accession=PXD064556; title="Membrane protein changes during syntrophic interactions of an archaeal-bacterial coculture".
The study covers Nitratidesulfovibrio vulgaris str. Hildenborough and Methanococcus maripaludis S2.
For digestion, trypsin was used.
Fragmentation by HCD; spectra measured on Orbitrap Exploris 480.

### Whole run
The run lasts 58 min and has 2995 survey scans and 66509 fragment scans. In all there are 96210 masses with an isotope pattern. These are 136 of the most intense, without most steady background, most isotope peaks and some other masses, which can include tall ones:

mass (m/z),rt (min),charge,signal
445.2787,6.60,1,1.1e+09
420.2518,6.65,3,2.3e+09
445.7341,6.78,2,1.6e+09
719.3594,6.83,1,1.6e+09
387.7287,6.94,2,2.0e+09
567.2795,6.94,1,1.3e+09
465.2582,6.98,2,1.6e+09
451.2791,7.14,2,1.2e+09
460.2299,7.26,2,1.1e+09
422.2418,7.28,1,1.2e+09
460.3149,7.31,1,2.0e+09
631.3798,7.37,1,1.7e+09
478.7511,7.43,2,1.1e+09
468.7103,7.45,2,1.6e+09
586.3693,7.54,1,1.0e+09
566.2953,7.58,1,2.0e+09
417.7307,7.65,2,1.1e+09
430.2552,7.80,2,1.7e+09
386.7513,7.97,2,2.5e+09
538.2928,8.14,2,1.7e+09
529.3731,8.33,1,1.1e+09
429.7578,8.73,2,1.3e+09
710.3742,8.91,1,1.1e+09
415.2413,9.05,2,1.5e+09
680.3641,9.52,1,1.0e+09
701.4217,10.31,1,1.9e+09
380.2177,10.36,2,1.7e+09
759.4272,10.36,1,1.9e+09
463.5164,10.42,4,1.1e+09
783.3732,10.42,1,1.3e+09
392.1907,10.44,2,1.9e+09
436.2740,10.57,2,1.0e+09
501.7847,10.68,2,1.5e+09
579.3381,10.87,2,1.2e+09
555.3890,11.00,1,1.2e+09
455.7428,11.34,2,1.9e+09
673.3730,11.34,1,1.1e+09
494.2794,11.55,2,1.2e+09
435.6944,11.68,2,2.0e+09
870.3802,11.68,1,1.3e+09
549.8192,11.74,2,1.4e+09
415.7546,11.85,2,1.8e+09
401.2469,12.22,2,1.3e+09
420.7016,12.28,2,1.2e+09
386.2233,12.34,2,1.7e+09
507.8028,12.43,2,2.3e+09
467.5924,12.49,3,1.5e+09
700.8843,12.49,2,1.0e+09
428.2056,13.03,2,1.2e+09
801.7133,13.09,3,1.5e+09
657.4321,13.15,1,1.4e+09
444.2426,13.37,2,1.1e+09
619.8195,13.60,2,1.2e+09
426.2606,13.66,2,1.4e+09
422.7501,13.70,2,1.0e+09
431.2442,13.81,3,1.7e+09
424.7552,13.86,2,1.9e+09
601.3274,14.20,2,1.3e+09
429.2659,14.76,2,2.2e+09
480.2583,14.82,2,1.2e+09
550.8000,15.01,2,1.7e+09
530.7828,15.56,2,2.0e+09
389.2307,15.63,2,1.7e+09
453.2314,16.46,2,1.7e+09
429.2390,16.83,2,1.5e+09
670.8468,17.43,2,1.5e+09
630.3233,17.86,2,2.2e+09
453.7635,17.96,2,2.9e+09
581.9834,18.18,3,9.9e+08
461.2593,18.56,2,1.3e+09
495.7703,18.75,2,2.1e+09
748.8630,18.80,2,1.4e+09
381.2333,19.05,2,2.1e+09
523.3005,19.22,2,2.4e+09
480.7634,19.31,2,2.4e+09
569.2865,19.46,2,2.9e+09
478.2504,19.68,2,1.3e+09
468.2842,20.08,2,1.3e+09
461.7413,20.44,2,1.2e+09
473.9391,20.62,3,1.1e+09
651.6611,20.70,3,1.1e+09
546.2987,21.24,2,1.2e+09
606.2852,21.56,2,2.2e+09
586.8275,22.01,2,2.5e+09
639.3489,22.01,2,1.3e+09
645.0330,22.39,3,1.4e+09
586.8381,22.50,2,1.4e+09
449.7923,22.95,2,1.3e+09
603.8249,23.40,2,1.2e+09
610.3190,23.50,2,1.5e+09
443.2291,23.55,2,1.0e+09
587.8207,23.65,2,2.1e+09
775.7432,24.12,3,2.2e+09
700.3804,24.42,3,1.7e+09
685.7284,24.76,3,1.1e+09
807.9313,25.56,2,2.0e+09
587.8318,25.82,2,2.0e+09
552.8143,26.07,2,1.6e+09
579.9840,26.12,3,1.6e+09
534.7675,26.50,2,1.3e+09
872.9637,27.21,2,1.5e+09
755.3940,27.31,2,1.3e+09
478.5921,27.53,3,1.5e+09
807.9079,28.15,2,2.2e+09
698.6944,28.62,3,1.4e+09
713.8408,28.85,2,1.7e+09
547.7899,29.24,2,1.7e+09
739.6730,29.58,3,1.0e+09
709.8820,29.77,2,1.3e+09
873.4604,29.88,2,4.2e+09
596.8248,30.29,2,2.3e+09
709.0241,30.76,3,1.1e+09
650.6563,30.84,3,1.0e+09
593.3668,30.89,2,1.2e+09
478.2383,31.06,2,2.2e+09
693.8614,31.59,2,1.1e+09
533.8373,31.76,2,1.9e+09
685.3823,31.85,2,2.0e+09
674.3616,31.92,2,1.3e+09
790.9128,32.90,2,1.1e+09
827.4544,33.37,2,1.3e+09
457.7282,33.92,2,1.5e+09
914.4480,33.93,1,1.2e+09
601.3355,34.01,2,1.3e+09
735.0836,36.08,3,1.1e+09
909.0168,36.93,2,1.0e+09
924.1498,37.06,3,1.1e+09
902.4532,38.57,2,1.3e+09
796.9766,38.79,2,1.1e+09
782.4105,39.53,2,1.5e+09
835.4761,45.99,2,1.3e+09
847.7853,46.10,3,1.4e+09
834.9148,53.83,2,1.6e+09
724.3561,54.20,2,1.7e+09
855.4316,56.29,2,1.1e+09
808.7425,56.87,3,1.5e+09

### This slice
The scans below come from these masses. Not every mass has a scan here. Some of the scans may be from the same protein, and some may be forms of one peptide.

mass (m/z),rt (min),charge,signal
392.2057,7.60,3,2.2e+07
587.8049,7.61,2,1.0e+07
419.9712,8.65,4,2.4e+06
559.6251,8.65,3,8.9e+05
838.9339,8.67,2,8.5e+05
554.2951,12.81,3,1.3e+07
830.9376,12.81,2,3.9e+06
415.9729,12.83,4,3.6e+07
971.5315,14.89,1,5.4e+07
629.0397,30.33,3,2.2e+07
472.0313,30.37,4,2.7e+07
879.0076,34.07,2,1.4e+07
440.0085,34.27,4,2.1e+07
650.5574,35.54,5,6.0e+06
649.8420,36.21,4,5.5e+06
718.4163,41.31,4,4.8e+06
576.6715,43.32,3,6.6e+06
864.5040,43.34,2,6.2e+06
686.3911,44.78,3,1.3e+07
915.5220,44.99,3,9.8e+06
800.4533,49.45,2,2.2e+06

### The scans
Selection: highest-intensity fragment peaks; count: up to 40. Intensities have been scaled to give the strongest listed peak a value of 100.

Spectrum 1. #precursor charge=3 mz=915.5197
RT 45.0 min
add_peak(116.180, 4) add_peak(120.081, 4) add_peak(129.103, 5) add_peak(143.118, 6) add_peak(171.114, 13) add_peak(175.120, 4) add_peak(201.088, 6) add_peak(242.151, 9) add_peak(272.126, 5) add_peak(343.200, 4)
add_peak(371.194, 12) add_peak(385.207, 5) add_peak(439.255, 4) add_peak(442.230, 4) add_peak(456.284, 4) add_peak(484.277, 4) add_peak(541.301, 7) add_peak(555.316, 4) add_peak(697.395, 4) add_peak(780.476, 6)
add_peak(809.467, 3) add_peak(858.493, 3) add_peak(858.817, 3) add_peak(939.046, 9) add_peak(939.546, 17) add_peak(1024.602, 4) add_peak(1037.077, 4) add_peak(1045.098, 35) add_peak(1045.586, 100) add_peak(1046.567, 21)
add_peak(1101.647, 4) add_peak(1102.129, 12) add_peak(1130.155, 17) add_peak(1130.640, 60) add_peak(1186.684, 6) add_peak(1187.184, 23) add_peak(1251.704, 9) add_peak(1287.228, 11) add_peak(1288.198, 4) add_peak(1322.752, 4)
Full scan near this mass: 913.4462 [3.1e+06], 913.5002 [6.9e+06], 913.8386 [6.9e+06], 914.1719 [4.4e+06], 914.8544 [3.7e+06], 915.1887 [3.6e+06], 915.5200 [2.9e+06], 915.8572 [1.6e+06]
Candidate peptides:
#1 VAAELGLPDFIIWRHPFPGPGLAIR picked at isotope +2 (90%)
Peaks accounted for: 120.081 [F immonium] | 143.118 [a(2)+] | 171.114 [b(2)+] | 175.120 [y(1)+] | 242.151 [b(3)+] | 272.126 [internal AAE] | 343.200 [a(4)+] | 371.194 [b(4)+] | 456.284 [a(5)+] | 484.277 [b(5)+] | 541.301 [b(6)+] | 780.476 [y(8)+] | 939.046 [y(16)++] | 939.546 [y(16)++ iso1] | 1024.602 [y(10)+] | 1186.684 [y(21)++] | 1187.184 [y(21)++ iso1]

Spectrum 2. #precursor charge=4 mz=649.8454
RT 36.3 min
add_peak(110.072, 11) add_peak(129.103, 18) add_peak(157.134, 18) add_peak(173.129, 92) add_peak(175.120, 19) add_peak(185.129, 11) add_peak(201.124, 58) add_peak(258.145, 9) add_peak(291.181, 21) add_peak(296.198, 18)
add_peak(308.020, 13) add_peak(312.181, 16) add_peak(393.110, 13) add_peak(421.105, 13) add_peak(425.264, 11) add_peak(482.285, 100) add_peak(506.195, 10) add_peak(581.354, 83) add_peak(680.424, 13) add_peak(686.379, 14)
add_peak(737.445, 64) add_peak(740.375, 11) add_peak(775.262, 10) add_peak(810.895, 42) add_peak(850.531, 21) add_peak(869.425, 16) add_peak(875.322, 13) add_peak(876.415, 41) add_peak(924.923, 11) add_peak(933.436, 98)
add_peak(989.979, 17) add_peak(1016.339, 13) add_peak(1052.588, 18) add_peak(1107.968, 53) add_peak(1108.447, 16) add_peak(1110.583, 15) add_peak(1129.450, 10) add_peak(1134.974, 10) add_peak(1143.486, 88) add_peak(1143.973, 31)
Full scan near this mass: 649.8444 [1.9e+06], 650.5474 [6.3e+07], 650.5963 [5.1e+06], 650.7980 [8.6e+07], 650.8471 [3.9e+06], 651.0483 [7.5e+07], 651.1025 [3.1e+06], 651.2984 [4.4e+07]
Candidate peptides:
#1 ALGHVDFLAQGTLYPDVIESVSHK (60%)
Peaks accounted for: 110.072 [H immonium] | 129.103 [y(1)-H2O+] | 157.134 [a(2)+] | 185.129 [b(2)+] | 740.375 [b(7)+] | 1110.583 [y(10)+]

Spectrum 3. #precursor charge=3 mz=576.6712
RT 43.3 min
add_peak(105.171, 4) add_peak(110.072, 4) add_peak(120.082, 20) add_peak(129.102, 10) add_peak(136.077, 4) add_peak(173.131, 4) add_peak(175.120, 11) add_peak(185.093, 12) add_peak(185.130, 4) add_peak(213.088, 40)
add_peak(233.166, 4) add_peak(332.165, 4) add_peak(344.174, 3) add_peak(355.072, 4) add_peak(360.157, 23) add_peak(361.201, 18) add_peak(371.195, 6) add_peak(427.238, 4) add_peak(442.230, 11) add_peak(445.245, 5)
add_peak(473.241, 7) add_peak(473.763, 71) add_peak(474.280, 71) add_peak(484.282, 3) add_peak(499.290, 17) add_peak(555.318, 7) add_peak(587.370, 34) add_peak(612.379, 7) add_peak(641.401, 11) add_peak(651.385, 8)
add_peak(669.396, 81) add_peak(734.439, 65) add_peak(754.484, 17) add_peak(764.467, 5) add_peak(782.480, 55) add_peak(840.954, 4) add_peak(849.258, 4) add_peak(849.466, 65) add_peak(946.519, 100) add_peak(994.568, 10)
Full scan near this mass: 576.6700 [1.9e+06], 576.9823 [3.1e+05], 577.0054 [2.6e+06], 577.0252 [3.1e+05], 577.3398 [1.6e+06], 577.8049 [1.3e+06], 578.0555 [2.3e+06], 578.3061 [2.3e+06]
Candidate peptides:
#1 KVAAELGLPDFIIWR (99%)
Peaks accounted for: 120.082 [F immonium] | 175.120 [y(1)+] | 185.093 [internal PD-CO] | 213.088 [internal PD] | 344.174 [y(2)-NH3+] | 360.157 [internal PDF] | 361.201 [y(2)+] | 371.195 [internal VAAE] | 473.241 [internal LPDF] | 473.763 [y(7)++] | 474.280 [y(3)+] | 499.290 [b(5)+] | 587.370 [y(4)+] | 612.379 [b(6)+] | 641.401 [a(7)+] | 651.385 [b(7)-H2O+] | 669.396 [b(7)+] | 734.439 [y(5)+] | 754.484 [a(8)+] | 764.467 [b(8)-H2O+] | 782.480 [b(8)+] | 849.466 [y(6)+] | 946.519 [y(7)+] | 994.568 [b(10)+]

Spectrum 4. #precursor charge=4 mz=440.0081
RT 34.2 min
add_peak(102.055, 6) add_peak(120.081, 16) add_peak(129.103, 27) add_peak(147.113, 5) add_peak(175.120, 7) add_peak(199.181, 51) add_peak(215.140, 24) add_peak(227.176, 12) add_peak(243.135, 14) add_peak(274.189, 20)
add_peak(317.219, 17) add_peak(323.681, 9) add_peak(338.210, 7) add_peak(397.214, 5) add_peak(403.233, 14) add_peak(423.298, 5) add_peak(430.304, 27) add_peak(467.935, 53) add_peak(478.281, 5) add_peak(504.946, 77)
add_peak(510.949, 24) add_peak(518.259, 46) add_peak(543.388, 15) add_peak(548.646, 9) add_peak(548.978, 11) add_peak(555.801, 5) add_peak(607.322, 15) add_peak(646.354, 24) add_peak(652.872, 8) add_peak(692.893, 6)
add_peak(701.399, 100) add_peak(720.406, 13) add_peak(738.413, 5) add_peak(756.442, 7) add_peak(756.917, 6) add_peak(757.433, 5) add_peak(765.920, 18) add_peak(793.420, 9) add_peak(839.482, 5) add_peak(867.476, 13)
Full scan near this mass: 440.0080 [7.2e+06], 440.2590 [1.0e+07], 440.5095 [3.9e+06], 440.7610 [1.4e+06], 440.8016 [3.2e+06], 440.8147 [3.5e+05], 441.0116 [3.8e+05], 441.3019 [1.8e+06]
Candidate peptides:
#1 LIEPLRELFKDEVR (99%)
Peaks accounted for: 102.055 [E immonium] | 120.081 [F immonium] | 175.120 [y(1)+] | 199.181 [a(2)+] | 215.140 [internal IE-CO] | 227.176 [b(2)+] | 243.135 [internal IE] | 274.189 [y(2)+] | 323.681 [y(5)++] | 338.210 [b(3)-H2O+] | 397.214 [y(6)++] | 403.233 [y(3)+] | 467.935 [y(11)+++] | 510.949 [y(12)+++] | 518.259 [y(4)+] | 548.646 [y(13)+++] | 548.978 [y(13)+++ iso1] | 646.354 [y(5)+] | 652.872 [y(10)++] | 701.399 [y(11)++] | 756.442 [internal PLRELF] | 756.917 [y(12)-H2O++] | 765.920 [y(12)++] | 793.420 [y(6)+]

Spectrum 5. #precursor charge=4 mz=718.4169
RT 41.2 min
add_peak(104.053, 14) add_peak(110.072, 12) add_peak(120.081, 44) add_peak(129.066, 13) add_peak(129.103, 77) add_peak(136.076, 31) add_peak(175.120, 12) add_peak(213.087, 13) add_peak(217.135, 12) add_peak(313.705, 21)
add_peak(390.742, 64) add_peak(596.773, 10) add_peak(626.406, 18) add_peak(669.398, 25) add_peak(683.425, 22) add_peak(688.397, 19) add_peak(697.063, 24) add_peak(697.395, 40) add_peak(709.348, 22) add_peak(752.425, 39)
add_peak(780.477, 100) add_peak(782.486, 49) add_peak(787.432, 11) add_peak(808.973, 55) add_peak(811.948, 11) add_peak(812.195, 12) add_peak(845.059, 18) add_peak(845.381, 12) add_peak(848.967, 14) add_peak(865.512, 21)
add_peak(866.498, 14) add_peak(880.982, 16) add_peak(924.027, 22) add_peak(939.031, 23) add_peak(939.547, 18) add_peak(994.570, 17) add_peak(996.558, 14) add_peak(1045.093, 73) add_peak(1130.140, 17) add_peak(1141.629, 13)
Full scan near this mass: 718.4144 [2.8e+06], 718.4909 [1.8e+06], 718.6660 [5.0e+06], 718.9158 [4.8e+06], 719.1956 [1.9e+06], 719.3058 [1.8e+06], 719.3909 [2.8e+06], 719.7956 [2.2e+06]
Compared with scan 3, the neutral mass is about 1142.65 Da heavier. Recurring here: that scan's b(7)+, b(8)+, b(10)+ and y(1)+. Moved by the same mass, divided by the ion's charge: that scan's y(7)++ to 1045.093 (y(18)++ here).
Candidate peptides:
#1 KVAAELGLPDFIIWRHPFPGPGLAIR (99%)
Peaks accounted for: 110.072 [H immonium] | 120.081 [F immonium] | 175.120 [y(1)+] | 213.087 [internal PD] | 313.705 [y(6)++] | 390.742 [y(8)++] | 626.406 [y(6)+] | 669.398 [b(7)+] | 683.425 [y(7)+] | 697.063 [y(18)+++] | 697.395 [y(18)+++ iso1] | 752.425 [y(13)++] | 780.477 [y(8)+] | 782.486 [b(8)+] | 808.973 [y(14)++] | 865.512 [y(15)++] | 924.027 [b(16)++] | 939.031 [y(16)++] | 994.570 [b(10)+] | 996.558 [y(17)++] | 1045.093 [y(18)++] | 1130.140 [y(20)++] | 1141.629 [b(11)+]

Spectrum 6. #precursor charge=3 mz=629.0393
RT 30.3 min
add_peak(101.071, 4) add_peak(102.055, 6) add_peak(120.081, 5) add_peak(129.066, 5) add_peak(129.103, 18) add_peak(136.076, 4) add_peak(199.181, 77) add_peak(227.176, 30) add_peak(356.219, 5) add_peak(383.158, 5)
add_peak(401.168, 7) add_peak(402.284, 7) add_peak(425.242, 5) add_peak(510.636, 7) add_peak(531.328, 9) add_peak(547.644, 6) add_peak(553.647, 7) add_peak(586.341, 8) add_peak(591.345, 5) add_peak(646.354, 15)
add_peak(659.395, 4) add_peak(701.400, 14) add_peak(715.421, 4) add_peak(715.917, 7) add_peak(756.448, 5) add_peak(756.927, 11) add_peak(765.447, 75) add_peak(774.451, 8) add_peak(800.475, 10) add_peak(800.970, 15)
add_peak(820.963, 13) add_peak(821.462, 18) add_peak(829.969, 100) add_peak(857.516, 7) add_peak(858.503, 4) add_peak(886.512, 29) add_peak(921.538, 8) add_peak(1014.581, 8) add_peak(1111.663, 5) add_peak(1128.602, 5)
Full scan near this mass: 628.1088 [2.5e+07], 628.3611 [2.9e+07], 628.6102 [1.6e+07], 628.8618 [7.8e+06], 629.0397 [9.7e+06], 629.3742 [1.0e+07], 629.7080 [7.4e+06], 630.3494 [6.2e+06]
Compared with scan 4, this peptide measures about 128.09 Da heavier. The peaks in common include that scan's b(2)+. Shifted by that mass, divided by the ion's charge: scan 4's y(2)+ to 402.284 (y(3)+ here), y(3)+ to 531.328 (y(4)+ here), y(4)+ to 646.354 (y(5)+ here), y(5)+ to 774.451 (y(6)+ here), y(11)++ to 765.447 (y(12)++ here).
Candidate peptides:
#1 LIEPLRELFKDEVRK (99%)
Peaks accounted for: 102.055 [E immonium] | 120.081 [F immonium] | 129.103 [y(1)-H2O+] | 199.181 [a(2)+] | 227.176 [b(2)+] | 356.219 [b(3)+] | 402.284 [y(3)+] | 510.636 [y(12)+++] | 531.328 [y(4)+] | 553.647 [y(13)+++] | 591.345 [y(14)+++] | 646.354 [y(5)+] | 756.448 [internal PLRELF] | 756.927 [y(12)-NH3++] | 765.447 [y(12)++] | 774.451 [y(6)+] | 820.963 [y(13)-H2O++] | 821.462 [y(13)-NH3++] | 829.969 [y(13)++] | 886.512 [y(14)++] | 1111.663 [b(9)+]

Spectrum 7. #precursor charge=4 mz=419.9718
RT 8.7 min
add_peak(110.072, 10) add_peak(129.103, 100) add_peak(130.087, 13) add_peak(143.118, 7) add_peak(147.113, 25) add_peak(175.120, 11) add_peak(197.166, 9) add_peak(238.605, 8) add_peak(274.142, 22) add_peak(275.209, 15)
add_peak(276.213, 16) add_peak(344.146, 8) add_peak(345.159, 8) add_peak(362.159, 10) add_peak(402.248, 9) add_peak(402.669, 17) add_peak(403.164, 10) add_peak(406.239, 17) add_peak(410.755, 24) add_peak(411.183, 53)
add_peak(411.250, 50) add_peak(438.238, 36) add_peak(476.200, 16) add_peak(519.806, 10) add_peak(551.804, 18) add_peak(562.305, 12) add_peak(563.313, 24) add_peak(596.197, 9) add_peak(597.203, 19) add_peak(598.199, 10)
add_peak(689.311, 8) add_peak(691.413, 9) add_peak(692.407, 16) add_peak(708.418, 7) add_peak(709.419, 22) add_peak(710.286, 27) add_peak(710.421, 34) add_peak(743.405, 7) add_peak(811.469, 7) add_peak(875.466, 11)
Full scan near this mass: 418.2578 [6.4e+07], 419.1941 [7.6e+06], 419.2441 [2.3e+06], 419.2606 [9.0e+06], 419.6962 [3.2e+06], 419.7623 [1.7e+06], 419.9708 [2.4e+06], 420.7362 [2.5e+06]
Candidate peptides:
#1 SHHNVGGLPEKM(+15.99)NLK (90%)
Peaks accounted for: 110.072 [H immonium] | 129.103 [y(1)-H2O+] | 130.087 [y(1)-NH3+] | 147.113 [y(1)+] | 238.605 [b(4)++] | 344.146 [b(3)-H2O+] | 345.159 [b(7)++] | 362.159 [b(3)+] | 406.239 [y(7)-CH4SO++] | 438.238 [y(7)++] | 476.200 [b(4)+] | 519.806 [y(10)-CH4SO++] | 551.804 [y(10)++] | 689.311 [b(7)+] | 811.469 [y(7)-CH4SO+] | 875.466 [y(7)+]

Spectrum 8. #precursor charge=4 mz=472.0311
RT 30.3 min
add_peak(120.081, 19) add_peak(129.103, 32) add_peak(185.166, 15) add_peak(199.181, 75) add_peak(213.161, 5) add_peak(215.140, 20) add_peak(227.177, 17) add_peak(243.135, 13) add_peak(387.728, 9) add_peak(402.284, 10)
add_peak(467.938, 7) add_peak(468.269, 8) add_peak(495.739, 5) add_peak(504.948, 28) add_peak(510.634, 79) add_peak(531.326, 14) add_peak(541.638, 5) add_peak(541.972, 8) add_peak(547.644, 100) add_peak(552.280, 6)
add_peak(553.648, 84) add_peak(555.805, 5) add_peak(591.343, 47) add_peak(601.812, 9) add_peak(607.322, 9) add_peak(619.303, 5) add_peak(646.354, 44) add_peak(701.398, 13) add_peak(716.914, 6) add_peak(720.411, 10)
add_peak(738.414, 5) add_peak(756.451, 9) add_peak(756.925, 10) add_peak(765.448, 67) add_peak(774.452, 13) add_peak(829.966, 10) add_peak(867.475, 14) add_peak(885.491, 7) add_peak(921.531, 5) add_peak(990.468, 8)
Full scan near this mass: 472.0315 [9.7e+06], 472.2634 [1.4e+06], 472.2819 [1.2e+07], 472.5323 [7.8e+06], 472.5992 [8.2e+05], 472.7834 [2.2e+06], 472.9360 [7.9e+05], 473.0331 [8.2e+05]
The same neutral mass as scan 6, at another charge and at about the same time. The peaks in common include that scan's y(4)+, y(5)+, y(6)+, y(12)++, y(12)+++, y(13)++, y(13)+++ and y(14)+++.
Candidate peptides:
#1 LIEPLRELFKDEVRK (99%)
Peaks accounted for: 120.081 [F immonium] | 129.103 [y(1)-H2O+] | 199.181 [a(2)+] | 215.140 [internal IE-CO] | 227.177 [b(2)+] | 243.135 [internal IE] | 387.728 [y(6)++] | 402.284 [y(3)+] | 510.634 [y(12)+++] | 531.326 [y(4)+] | 553.648 [y(13)+++] | 591.343 [y(14)+++] | 646.354 [y(5)+] | 716.914 [y(11)++] | 765.448 [y(12)++] | 774.452 [y(6)+] | 829.966 [y(13)++]

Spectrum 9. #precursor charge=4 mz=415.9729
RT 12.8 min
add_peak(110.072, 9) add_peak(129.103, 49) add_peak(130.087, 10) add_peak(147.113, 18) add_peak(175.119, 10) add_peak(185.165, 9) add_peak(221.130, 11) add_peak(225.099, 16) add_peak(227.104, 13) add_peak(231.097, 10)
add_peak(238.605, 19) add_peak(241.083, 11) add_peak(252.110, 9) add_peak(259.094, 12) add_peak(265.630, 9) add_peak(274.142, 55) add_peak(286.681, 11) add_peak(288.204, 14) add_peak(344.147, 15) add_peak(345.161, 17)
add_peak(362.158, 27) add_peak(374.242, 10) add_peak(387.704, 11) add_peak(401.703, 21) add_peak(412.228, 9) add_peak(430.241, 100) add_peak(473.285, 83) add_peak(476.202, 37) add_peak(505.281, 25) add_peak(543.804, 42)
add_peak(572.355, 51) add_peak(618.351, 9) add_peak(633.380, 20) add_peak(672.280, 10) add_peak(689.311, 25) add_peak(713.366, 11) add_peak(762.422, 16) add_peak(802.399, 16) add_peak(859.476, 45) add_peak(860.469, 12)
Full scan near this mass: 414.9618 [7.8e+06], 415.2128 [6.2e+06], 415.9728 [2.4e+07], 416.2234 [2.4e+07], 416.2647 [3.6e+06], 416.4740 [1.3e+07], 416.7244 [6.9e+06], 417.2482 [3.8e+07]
Against scan 7, this peptide measures about 16.00 Da lighter. The peaks in common include scan 7's b(3)+, b(4)+, b(4)++, b(7)+, b(7)++ and y(1)+. Shifted by that mass, divided by the ion's charge: that scan's y(7)+ to 859.476, y(7)++ to 430.241, y(10)++ to 543.804.
Candidate peptides:
#1 SHHNVGGLPEKMNLK (99%)
Peaks accounted for: 110.072 [H immonium] | 129.103 [y(1)-H2O+] | 130.087 [y(1)-NH3+] | 147.113 [y(1)+] | 225.099 [b(2)+] | 227.104 [internal PE] | 238.605 [b(4)++] | 252.110 [internal HN] | 344.147 [b(3)-H2O+] | 345.161 [b(7)++] | 362.158 [b(3)+] | 374.242 [y(3)+] | 401.703 [b(8)++] | 430.241 [y(7)++] | 476.202 [b(4)+] | 505.281 [y(4)+] | 543.804 [y(10)++] | 633.380 [y(5)+] | 689.311 [b(7)+] | 713.366 [internal PEKMNL] | 762.422 [y(6)+] | 802.399 [b(8)+] | 859.476 [y(7)+]

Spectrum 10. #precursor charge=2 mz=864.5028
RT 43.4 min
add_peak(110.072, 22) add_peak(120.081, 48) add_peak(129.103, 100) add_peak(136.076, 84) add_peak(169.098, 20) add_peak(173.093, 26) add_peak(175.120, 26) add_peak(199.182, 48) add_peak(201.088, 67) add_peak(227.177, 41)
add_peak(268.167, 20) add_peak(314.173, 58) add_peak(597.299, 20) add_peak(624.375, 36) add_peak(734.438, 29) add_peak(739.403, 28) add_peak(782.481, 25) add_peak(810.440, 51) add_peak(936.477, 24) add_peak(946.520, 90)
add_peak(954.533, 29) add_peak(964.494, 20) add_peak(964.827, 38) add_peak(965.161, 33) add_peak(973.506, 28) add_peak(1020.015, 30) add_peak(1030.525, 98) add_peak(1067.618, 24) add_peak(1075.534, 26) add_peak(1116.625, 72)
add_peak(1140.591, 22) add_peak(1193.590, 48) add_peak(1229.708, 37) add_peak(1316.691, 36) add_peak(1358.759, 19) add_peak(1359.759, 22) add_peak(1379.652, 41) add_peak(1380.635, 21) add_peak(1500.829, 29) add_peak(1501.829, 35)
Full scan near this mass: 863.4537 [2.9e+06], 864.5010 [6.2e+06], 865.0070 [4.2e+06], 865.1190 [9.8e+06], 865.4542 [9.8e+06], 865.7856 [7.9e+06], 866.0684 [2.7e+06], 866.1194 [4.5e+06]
Same neutral mass as scan 3, in a different charge state and at about the same time. Shared peaks include scan 3's b(8)+, y(1)+, y(5)+ and y(7)+.
Candidate peptides:
#1 KVAAELGLPDFIIWR (99%)
Peaks accounted for: 120.081 [F immonium] | 175.120 [y(1)+] | 268.167 [internal GLP] | 734.438 [y(5)+] | 782.481 [b(8)+] | 946.520 [y(7)+] | 1116.625 [y(9)+] | 1229.708 [y(10)+] | 1358.759 [y(11)+] | 1359.759 [y(11)+ iso1] | 1500.829 [y(13)+] | 1501.829 [y(13)+ iso1]
Looks chimeric with: EALLQAAKELFGEYGYADTTFKK, charge 3, m/z 865.12; its peaks: 201.088 [b(2)+] | 314.173 [b(3)+] | 624.375 [y(5)+] | 739.403 [y(6)+] | 810.440 [y(7)+] | 954.533 [b(9)+] | 973.506 [y(8)+] | 1030.525 [y(9)+] | 1067.618 [b(10)+] | 1193.590 [y(10)+] | 1379.652 [y(12)+]

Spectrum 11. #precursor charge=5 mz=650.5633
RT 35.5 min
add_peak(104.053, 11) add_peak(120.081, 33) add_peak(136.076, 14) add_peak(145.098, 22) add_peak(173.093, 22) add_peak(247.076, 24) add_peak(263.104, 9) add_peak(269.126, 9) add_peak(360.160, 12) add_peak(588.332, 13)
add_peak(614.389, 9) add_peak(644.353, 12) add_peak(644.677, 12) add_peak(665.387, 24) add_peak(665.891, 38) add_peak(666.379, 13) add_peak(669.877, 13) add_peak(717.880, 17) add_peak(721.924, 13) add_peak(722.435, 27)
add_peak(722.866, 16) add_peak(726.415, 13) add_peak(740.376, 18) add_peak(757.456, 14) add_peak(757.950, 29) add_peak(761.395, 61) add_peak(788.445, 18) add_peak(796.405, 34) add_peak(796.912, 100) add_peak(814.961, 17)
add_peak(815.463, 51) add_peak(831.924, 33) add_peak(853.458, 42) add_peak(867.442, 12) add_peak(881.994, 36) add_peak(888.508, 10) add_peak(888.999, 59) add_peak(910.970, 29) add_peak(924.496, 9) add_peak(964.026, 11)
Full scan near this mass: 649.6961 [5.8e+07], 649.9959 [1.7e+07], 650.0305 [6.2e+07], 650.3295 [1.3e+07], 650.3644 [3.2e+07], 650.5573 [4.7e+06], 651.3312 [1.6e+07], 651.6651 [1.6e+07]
Candidate peptides:
#1 ALGHVDFLAQGTLYPDVIESVSHKGPSAVIK (60%)
Peaks accounted for: 120.081 [F immonium] | 136.076 [Y immonium] | 588.332 [y(17)+++] | 614.389 [y(6)+] | 669.877 [y(13)++] | 726.415 [y(14)++] | 740.376 [b(7)+] | 853.458 [b(8)+] | 881.994 [y(17)++] | 924.496 [b(9)+]

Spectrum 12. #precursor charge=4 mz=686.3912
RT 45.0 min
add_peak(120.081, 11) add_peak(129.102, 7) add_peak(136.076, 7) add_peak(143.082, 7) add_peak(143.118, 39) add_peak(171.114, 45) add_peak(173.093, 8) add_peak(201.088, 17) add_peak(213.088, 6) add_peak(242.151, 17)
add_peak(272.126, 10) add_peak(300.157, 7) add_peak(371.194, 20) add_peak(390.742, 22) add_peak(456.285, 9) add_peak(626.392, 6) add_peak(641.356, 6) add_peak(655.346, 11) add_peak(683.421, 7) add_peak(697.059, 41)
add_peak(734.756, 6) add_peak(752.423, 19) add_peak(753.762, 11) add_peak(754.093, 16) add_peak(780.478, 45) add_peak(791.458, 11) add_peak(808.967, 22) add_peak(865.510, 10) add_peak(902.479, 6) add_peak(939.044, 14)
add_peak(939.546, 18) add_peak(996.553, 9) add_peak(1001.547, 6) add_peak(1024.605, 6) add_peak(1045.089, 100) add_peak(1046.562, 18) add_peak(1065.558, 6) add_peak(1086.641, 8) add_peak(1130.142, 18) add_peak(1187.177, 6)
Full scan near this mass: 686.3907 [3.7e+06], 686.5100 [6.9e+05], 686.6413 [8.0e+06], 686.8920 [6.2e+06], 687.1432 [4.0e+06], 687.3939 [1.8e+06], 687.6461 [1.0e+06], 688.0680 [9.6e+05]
Relative to scan 5, this peptide measures about 128.10 Da lighter. Shared peaks include scan 5's y(13)++, y(14)++, y(15)++, y(16)++, y(17)++, y(18)++, y(18)+++ and y(20)++.
Candidate peptides:
#1 VAAELGLPDFIIWRHPFPGPGLAIR (99%)
Peaks accounted for: 120.081 [F immonium] | 143.082 [internal AA] | 143.118 [a(2)+] | 171.114 [b(2)+] | 173.093 [internal AE-CO] | 201.088 [internal AE] | 213.088 [internal PD] | 242.151 [b(3)+] | 272.126 [internal AAE] | 300.157 [internal ELG] | 371.194 [b(4)+] | 390.742 [y(8)++] | 683.421 [y(7)+] | 697.059 [y(18)+++] | 734.756 [y(19)+++] | 752.423 [y(13)++] | 753.762 [y(20)+++] | 754.093 [y(20)+++ iso1] | 780.478 [y(8)+] | 791.458 [b(14)++] | 808.967 [y(14)++] | 865.510 [y(15)++] | 939.044 [y(16)++] | 939.546 [y(16)++ iso1] | 996.553 [y(17)++] | 1024.605 [y(10)+] | 1045.089 [y(18)++] | 1130.142 [y(20)++]

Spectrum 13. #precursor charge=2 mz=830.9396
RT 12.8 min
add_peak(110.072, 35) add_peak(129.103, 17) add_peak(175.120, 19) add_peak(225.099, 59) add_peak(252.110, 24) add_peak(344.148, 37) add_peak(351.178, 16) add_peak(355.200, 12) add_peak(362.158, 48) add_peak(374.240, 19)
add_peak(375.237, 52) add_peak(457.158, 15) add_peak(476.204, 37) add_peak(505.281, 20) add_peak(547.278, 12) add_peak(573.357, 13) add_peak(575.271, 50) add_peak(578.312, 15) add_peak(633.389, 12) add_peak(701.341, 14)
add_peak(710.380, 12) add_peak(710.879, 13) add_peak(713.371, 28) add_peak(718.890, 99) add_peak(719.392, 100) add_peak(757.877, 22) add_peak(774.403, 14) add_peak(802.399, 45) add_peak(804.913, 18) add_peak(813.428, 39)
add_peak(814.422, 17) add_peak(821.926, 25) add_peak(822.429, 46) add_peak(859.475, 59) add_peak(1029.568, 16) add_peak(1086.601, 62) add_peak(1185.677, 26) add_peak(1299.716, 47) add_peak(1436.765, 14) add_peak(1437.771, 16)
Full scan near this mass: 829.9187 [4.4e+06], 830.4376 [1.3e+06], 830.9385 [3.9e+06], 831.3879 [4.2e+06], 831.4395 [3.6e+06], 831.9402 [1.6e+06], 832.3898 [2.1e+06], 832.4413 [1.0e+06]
Same neutral mass as scan 9, in a different charge state and at about the same time. The peaks in common include that scan's b(2)+, b(3)+, b(4)+, b(8)+, y(3)+, y(4)+ and y(7)+.
Candidate peptides:
#1 SHHNVGGLPEKMNLK (99%)
Peaks accounted for: 110.072 [H immonium] | 129.103 [y(1)-H2O+] | 225.099 [b(2)+] | 252.110 [internal HN] | 344.148 [b(3)-H2O+] | 351.178 [internal HNV] | 355.200 [internal PEK] | 362.158 [b(3)+] | 374.240 [y(3)+] | 476.204 [b(4)+] | 505.281 [y(4)+] | 547.278 [a(5)+] | 575.271 [b(5)+] | 701.341 [b(13)++] | 710.380 [y(13)-NH3++] | 710.879 [y(13)-NH3++ iso1] | 713.371 [internal PEKMNL] | 718.890 [y(13)++] | 719.392 [y(13)++ iso1] | 757.877 [b(14)++] | 774.403 [a(8)+] | 802.399 [b(8)+] | 821.926 [parent-H2O++] | 822.429 [parent-NH3++] | 859.475 [y(7)+] | 1086.601 [y(10)+] | 1185.677 [y(11)+] | 1299.716 [y(12)+] | 1436.765 [y(13)+] | 1437.771 [y(13)+ iso1]

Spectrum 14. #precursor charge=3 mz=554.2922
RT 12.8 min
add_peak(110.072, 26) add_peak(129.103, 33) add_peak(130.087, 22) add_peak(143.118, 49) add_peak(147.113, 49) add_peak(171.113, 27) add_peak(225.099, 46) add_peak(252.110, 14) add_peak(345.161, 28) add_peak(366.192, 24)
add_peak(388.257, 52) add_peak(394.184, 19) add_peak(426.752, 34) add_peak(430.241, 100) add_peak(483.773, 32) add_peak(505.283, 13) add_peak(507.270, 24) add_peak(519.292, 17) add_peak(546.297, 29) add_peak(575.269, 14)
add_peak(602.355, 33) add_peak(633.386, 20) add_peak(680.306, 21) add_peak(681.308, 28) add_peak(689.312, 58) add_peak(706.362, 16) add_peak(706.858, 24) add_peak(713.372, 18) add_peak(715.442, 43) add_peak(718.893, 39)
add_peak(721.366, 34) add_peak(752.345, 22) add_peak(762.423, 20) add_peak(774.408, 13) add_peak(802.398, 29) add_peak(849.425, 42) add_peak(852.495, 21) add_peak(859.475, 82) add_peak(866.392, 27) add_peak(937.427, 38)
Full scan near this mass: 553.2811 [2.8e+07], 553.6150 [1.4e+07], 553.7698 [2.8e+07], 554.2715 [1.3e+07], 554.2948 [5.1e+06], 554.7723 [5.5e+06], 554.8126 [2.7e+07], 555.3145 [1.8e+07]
The same neutral mass as scan 9, at another charge and at about the same time. Shared peaks include scan 9's b(7)++, b(8)+, y(1)+, y(4)+, y(5)+, y(6)+, y(7)+ and y(7)++.
Candidate peptides:
#1 SHHNVGGLPEKMNLK (99%)
Peaks accounted for: 110.072 [H immonium] | 129.103 [y(1)-H2O+] | 130.087 [y(1)-NH3+] | 143.118 [internal GL-CO] | 147.113 [y(1)+] | 171.113 [internal GL] | 225.099 [b(2)+] | 252.110 [internal HN] | 345.161 [b(7)++] | 430.241 [y(7)++] | 505.283 [y(4)+] | 575.269 [b(5)+] | 633.386 [y(5)+] | 689.312 [b(7)+] | 713.372 [internal PEKMNL] | 718.893 [y(13)++] | 762.423 [y(6)+] | 774.408 [a(8)+] | 802.398 [b(8)+] | 859.475 [y(7)+]
Looks chimeric with: AANHLVDAGIK, charge 2, m/z 554.81; its peaks: 388.257 [y(4)+] | 394.184 [b(4)+] | 507.270 [b(5)+] | 602.355 [y(6)+] | 715.442 [y(7)+] | 721.366 [b(7)+] | 849.425 [b(9)+] | 852.495 [y(8)+]

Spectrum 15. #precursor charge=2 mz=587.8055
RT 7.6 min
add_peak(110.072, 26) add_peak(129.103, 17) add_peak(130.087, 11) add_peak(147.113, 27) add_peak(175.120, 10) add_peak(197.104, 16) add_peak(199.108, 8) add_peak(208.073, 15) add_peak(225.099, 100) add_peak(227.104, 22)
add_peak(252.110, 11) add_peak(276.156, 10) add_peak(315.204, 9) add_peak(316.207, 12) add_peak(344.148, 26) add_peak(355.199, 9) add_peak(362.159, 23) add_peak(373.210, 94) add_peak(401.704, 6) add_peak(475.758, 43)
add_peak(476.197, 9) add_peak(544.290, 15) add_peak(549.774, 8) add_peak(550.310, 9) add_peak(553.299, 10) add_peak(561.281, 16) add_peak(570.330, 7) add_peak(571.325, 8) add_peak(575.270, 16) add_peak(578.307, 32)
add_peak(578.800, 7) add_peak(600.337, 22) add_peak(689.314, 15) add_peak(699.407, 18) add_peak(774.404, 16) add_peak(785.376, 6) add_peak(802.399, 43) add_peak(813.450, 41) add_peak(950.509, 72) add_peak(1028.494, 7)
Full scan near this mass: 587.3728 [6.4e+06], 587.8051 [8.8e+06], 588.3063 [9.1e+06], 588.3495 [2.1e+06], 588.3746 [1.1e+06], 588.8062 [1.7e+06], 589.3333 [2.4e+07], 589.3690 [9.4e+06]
Against scan 14, this peptide measures about 486.26 Da lighter. Shared peaks include that scan's b(2)+, b(5)+, b(7)+, b(8)+ and y(1)+. Shifted by that mass, divided by the ion's charge: that scan's y(7)+ to 373.210 (y(3)+ here), y(13)++ to 475.758 (y(9)++ here).
Candidate peptides:
#1 SHHNVGGLPEK (99%)
Peaks accounted for: 110.072 [H immonium] | 129.103 [y(1)-H2O+] | 130.087 [y(1)-NH3+] | 147.113 [y(1)+] | 197.104 [a(2)+] | 199.108 [internal PE-CO] | 225.099 [b(2)+] | 227.104 [internal PE] | 252.110 [internal HN] | 276.156 [y(2)+] | 344.148 [b(3)-H2O+] | 355.199 [y(3)-H2O+] | 362.159 [b(3)+] | 373.210 [y(3)+] | 401.704 [b(8)++] | 475.758 [y(9)++] | 476.197 [b(4)+] | 544.290 [y(10)++] | 575.270 [b(5)+] | 578.800 [parent-H2O++] | 600.337 [y(6)+] | 689.314 [b(7)+] | 699.407 [y(7)+] | 774.404 [a(8)+] | 785.376 [b(8)-NH3+] | 802.399 [b(8)+] | 813.450 [y(8)+] | 950.509 [y(9)+] | 1028.494 [b(10)+]

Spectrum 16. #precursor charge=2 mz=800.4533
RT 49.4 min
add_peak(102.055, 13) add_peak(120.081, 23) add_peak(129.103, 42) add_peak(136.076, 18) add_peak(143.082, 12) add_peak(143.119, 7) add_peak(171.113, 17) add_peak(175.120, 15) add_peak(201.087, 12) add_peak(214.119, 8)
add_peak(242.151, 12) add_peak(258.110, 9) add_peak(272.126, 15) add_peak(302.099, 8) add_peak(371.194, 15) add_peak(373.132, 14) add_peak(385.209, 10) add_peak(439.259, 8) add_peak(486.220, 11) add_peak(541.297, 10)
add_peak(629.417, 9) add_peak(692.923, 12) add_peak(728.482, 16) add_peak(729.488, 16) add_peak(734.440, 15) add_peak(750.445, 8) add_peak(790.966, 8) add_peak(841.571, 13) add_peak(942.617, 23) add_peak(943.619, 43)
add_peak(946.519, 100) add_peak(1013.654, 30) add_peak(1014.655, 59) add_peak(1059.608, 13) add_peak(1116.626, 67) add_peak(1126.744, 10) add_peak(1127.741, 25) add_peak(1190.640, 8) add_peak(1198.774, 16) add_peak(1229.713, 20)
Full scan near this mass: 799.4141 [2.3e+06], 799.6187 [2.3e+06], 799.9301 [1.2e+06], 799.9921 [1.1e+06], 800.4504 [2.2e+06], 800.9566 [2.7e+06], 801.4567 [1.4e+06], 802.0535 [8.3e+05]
Relative to scan 10, this peptide measures about 128.10 Da lighter. Shared peaks include scan 10's y(1)+, y(5)+, y(7)+, y(9)+ and y(10)+.
Candidate peptides:
#1 VAAELGLPDFIIWR (99%)
Peaks accounted for: 102.055 [E immonium] | 120.081 [F immonium] | 143.119 [a(2)+] | 171.113 [b(2)+] | 175.120 [y(1)+] | 242.151 [b(3)+] | 272.126 [internal AAE] | 371.194 [b(4)+] | 385.209 [internal AAEL] | 541.297 [b(6)+] | 734.440 [y(5)+] | 946.519 [y(7)+] | 1059.608 [y(8)+] | 1116.626 [y(9)+] | 1229.713 [y(10)+]

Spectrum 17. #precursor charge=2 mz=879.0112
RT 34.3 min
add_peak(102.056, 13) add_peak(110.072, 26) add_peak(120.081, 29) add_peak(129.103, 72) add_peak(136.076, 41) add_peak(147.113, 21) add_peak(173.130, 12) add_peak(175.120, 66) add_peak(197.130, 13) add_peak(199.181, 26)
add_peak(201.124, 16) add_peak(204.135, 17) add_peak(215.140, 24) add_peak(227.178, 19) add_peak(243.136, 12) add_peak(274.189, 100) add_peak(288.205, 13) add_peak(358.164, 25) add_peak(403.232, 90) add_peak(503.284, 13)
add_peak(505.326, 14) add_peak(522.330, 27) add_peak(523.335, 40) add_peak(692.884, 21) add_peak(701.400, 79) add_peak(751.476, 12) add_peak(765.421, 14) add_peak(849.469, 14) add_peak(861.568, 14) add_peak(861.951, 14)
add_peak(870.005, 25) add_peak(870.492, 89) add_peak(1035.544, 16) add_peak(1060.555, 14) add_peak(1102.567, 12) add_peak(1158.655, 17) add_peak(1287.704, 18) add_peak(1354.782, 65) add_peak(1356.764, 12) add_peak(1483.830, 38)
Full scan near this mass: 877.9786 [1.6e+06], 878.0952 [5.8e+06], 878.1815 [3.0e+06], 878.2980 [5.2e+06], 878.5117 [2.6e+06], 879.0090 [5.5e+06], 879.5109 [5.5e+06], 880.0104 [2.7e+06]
Same neutral mass as scan 4, at another charge and at about the same time. The peaks in common include that scan's b(2)+, y(1)+, y(2)+, y(3)+ and y(11)++.
Candidate peptides:
#1 LIEPLRELFKDEVR (90%)
Peaks accounted for: 102.056 [E immonium] | 120.081 [F immonium] | 175.120 [y(1)+] | 199.181 [a(2)+] | 215.140 [internal IE-CO] | 227.178 [b(2)+] | 243.136 [internal IE] | 274.189 [y(2)+] | 403.232 [y(3)+] | 692.884 [y(11)-NH3++] | 701.400 [y(11)++] | 870.005 [parent-H2O++] | 870.492 [parent-NH3++] | 1035.544 [y(8)+] | 1287.704 [y(10)-NH3+] | 1354.782 [b(11)+] | 1483.830 [b(12)+]

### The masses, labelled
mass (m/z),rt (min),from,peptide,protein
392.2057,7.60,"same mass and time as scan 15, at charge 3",SHHNVGGLPEK,guaA
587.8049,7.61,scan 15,SHHNVGGLPEK,guaA
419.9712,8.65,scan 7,SHHNVGGLPEKM(+15.99)NLK,guaA
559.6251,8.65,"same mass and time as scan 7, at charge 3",SHHNVGGLPEKM(+15.99)NLK,guaA
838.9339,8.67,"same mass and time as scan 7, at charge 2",SHHNVGGLPEKM(+15.99)NLK,guaA
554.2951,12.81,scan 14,SHHNVGGLPEKMNLK,guaA
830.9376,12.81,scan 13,SHHNVGGLPEKMNLK,guaA
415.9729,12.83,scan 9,SHHNVGGLPEKMNLK,guaA
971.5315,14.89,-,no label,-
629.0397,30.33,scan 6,LIEPLRELFKDEVRK,guaA
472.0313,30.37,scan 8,LIEPLRELFKDEVRK,guaA
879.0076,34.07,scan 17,LIEPLRELFKDEVR,guaA
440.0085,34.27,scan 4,LIEPLRELFKDEVR,guaA
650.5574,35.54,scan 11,ALGHVDFLAQGTLYPDVIESVSHKGPSAVIK (uncertain),"guaA, if the peptide is right"
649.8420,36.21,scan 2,ALGHVDFLAQGTLYPDVIESVSHK (uncertain),"guaA, if the peptide is right"
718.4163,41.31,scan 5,KVAAELGLPDFIIWRHPFPGPGLAIR,guaA
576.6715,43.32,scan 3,KVAAELGLPDFIIWR,guaA
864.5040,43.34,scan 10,KVAAELGLPDFIIWR,guaA
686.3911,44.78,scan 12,VAAELGLPDFIIWRHPFPGPGLAIR,guaA
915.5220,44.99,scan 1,VAAELGLPDFIIWRHPFPGPGLAIR picked at isotope +2,guaA
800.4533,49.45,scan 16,VAAELGLPDFIIWR,guaA

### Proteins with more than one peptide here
- Scans 1, 3, 4, 5, 6, 7, 8, 9, 10, 12, 13, 14, 15, 16 and 17: 8 peptides of GMP synthase [glutamine-hydrolyzing] (guaA, Q72D86, Nitratidesulfovibrio vulgaris). These scans cover residues 347-401 of its 515 residues. Scans 2 and 11 may belong here too.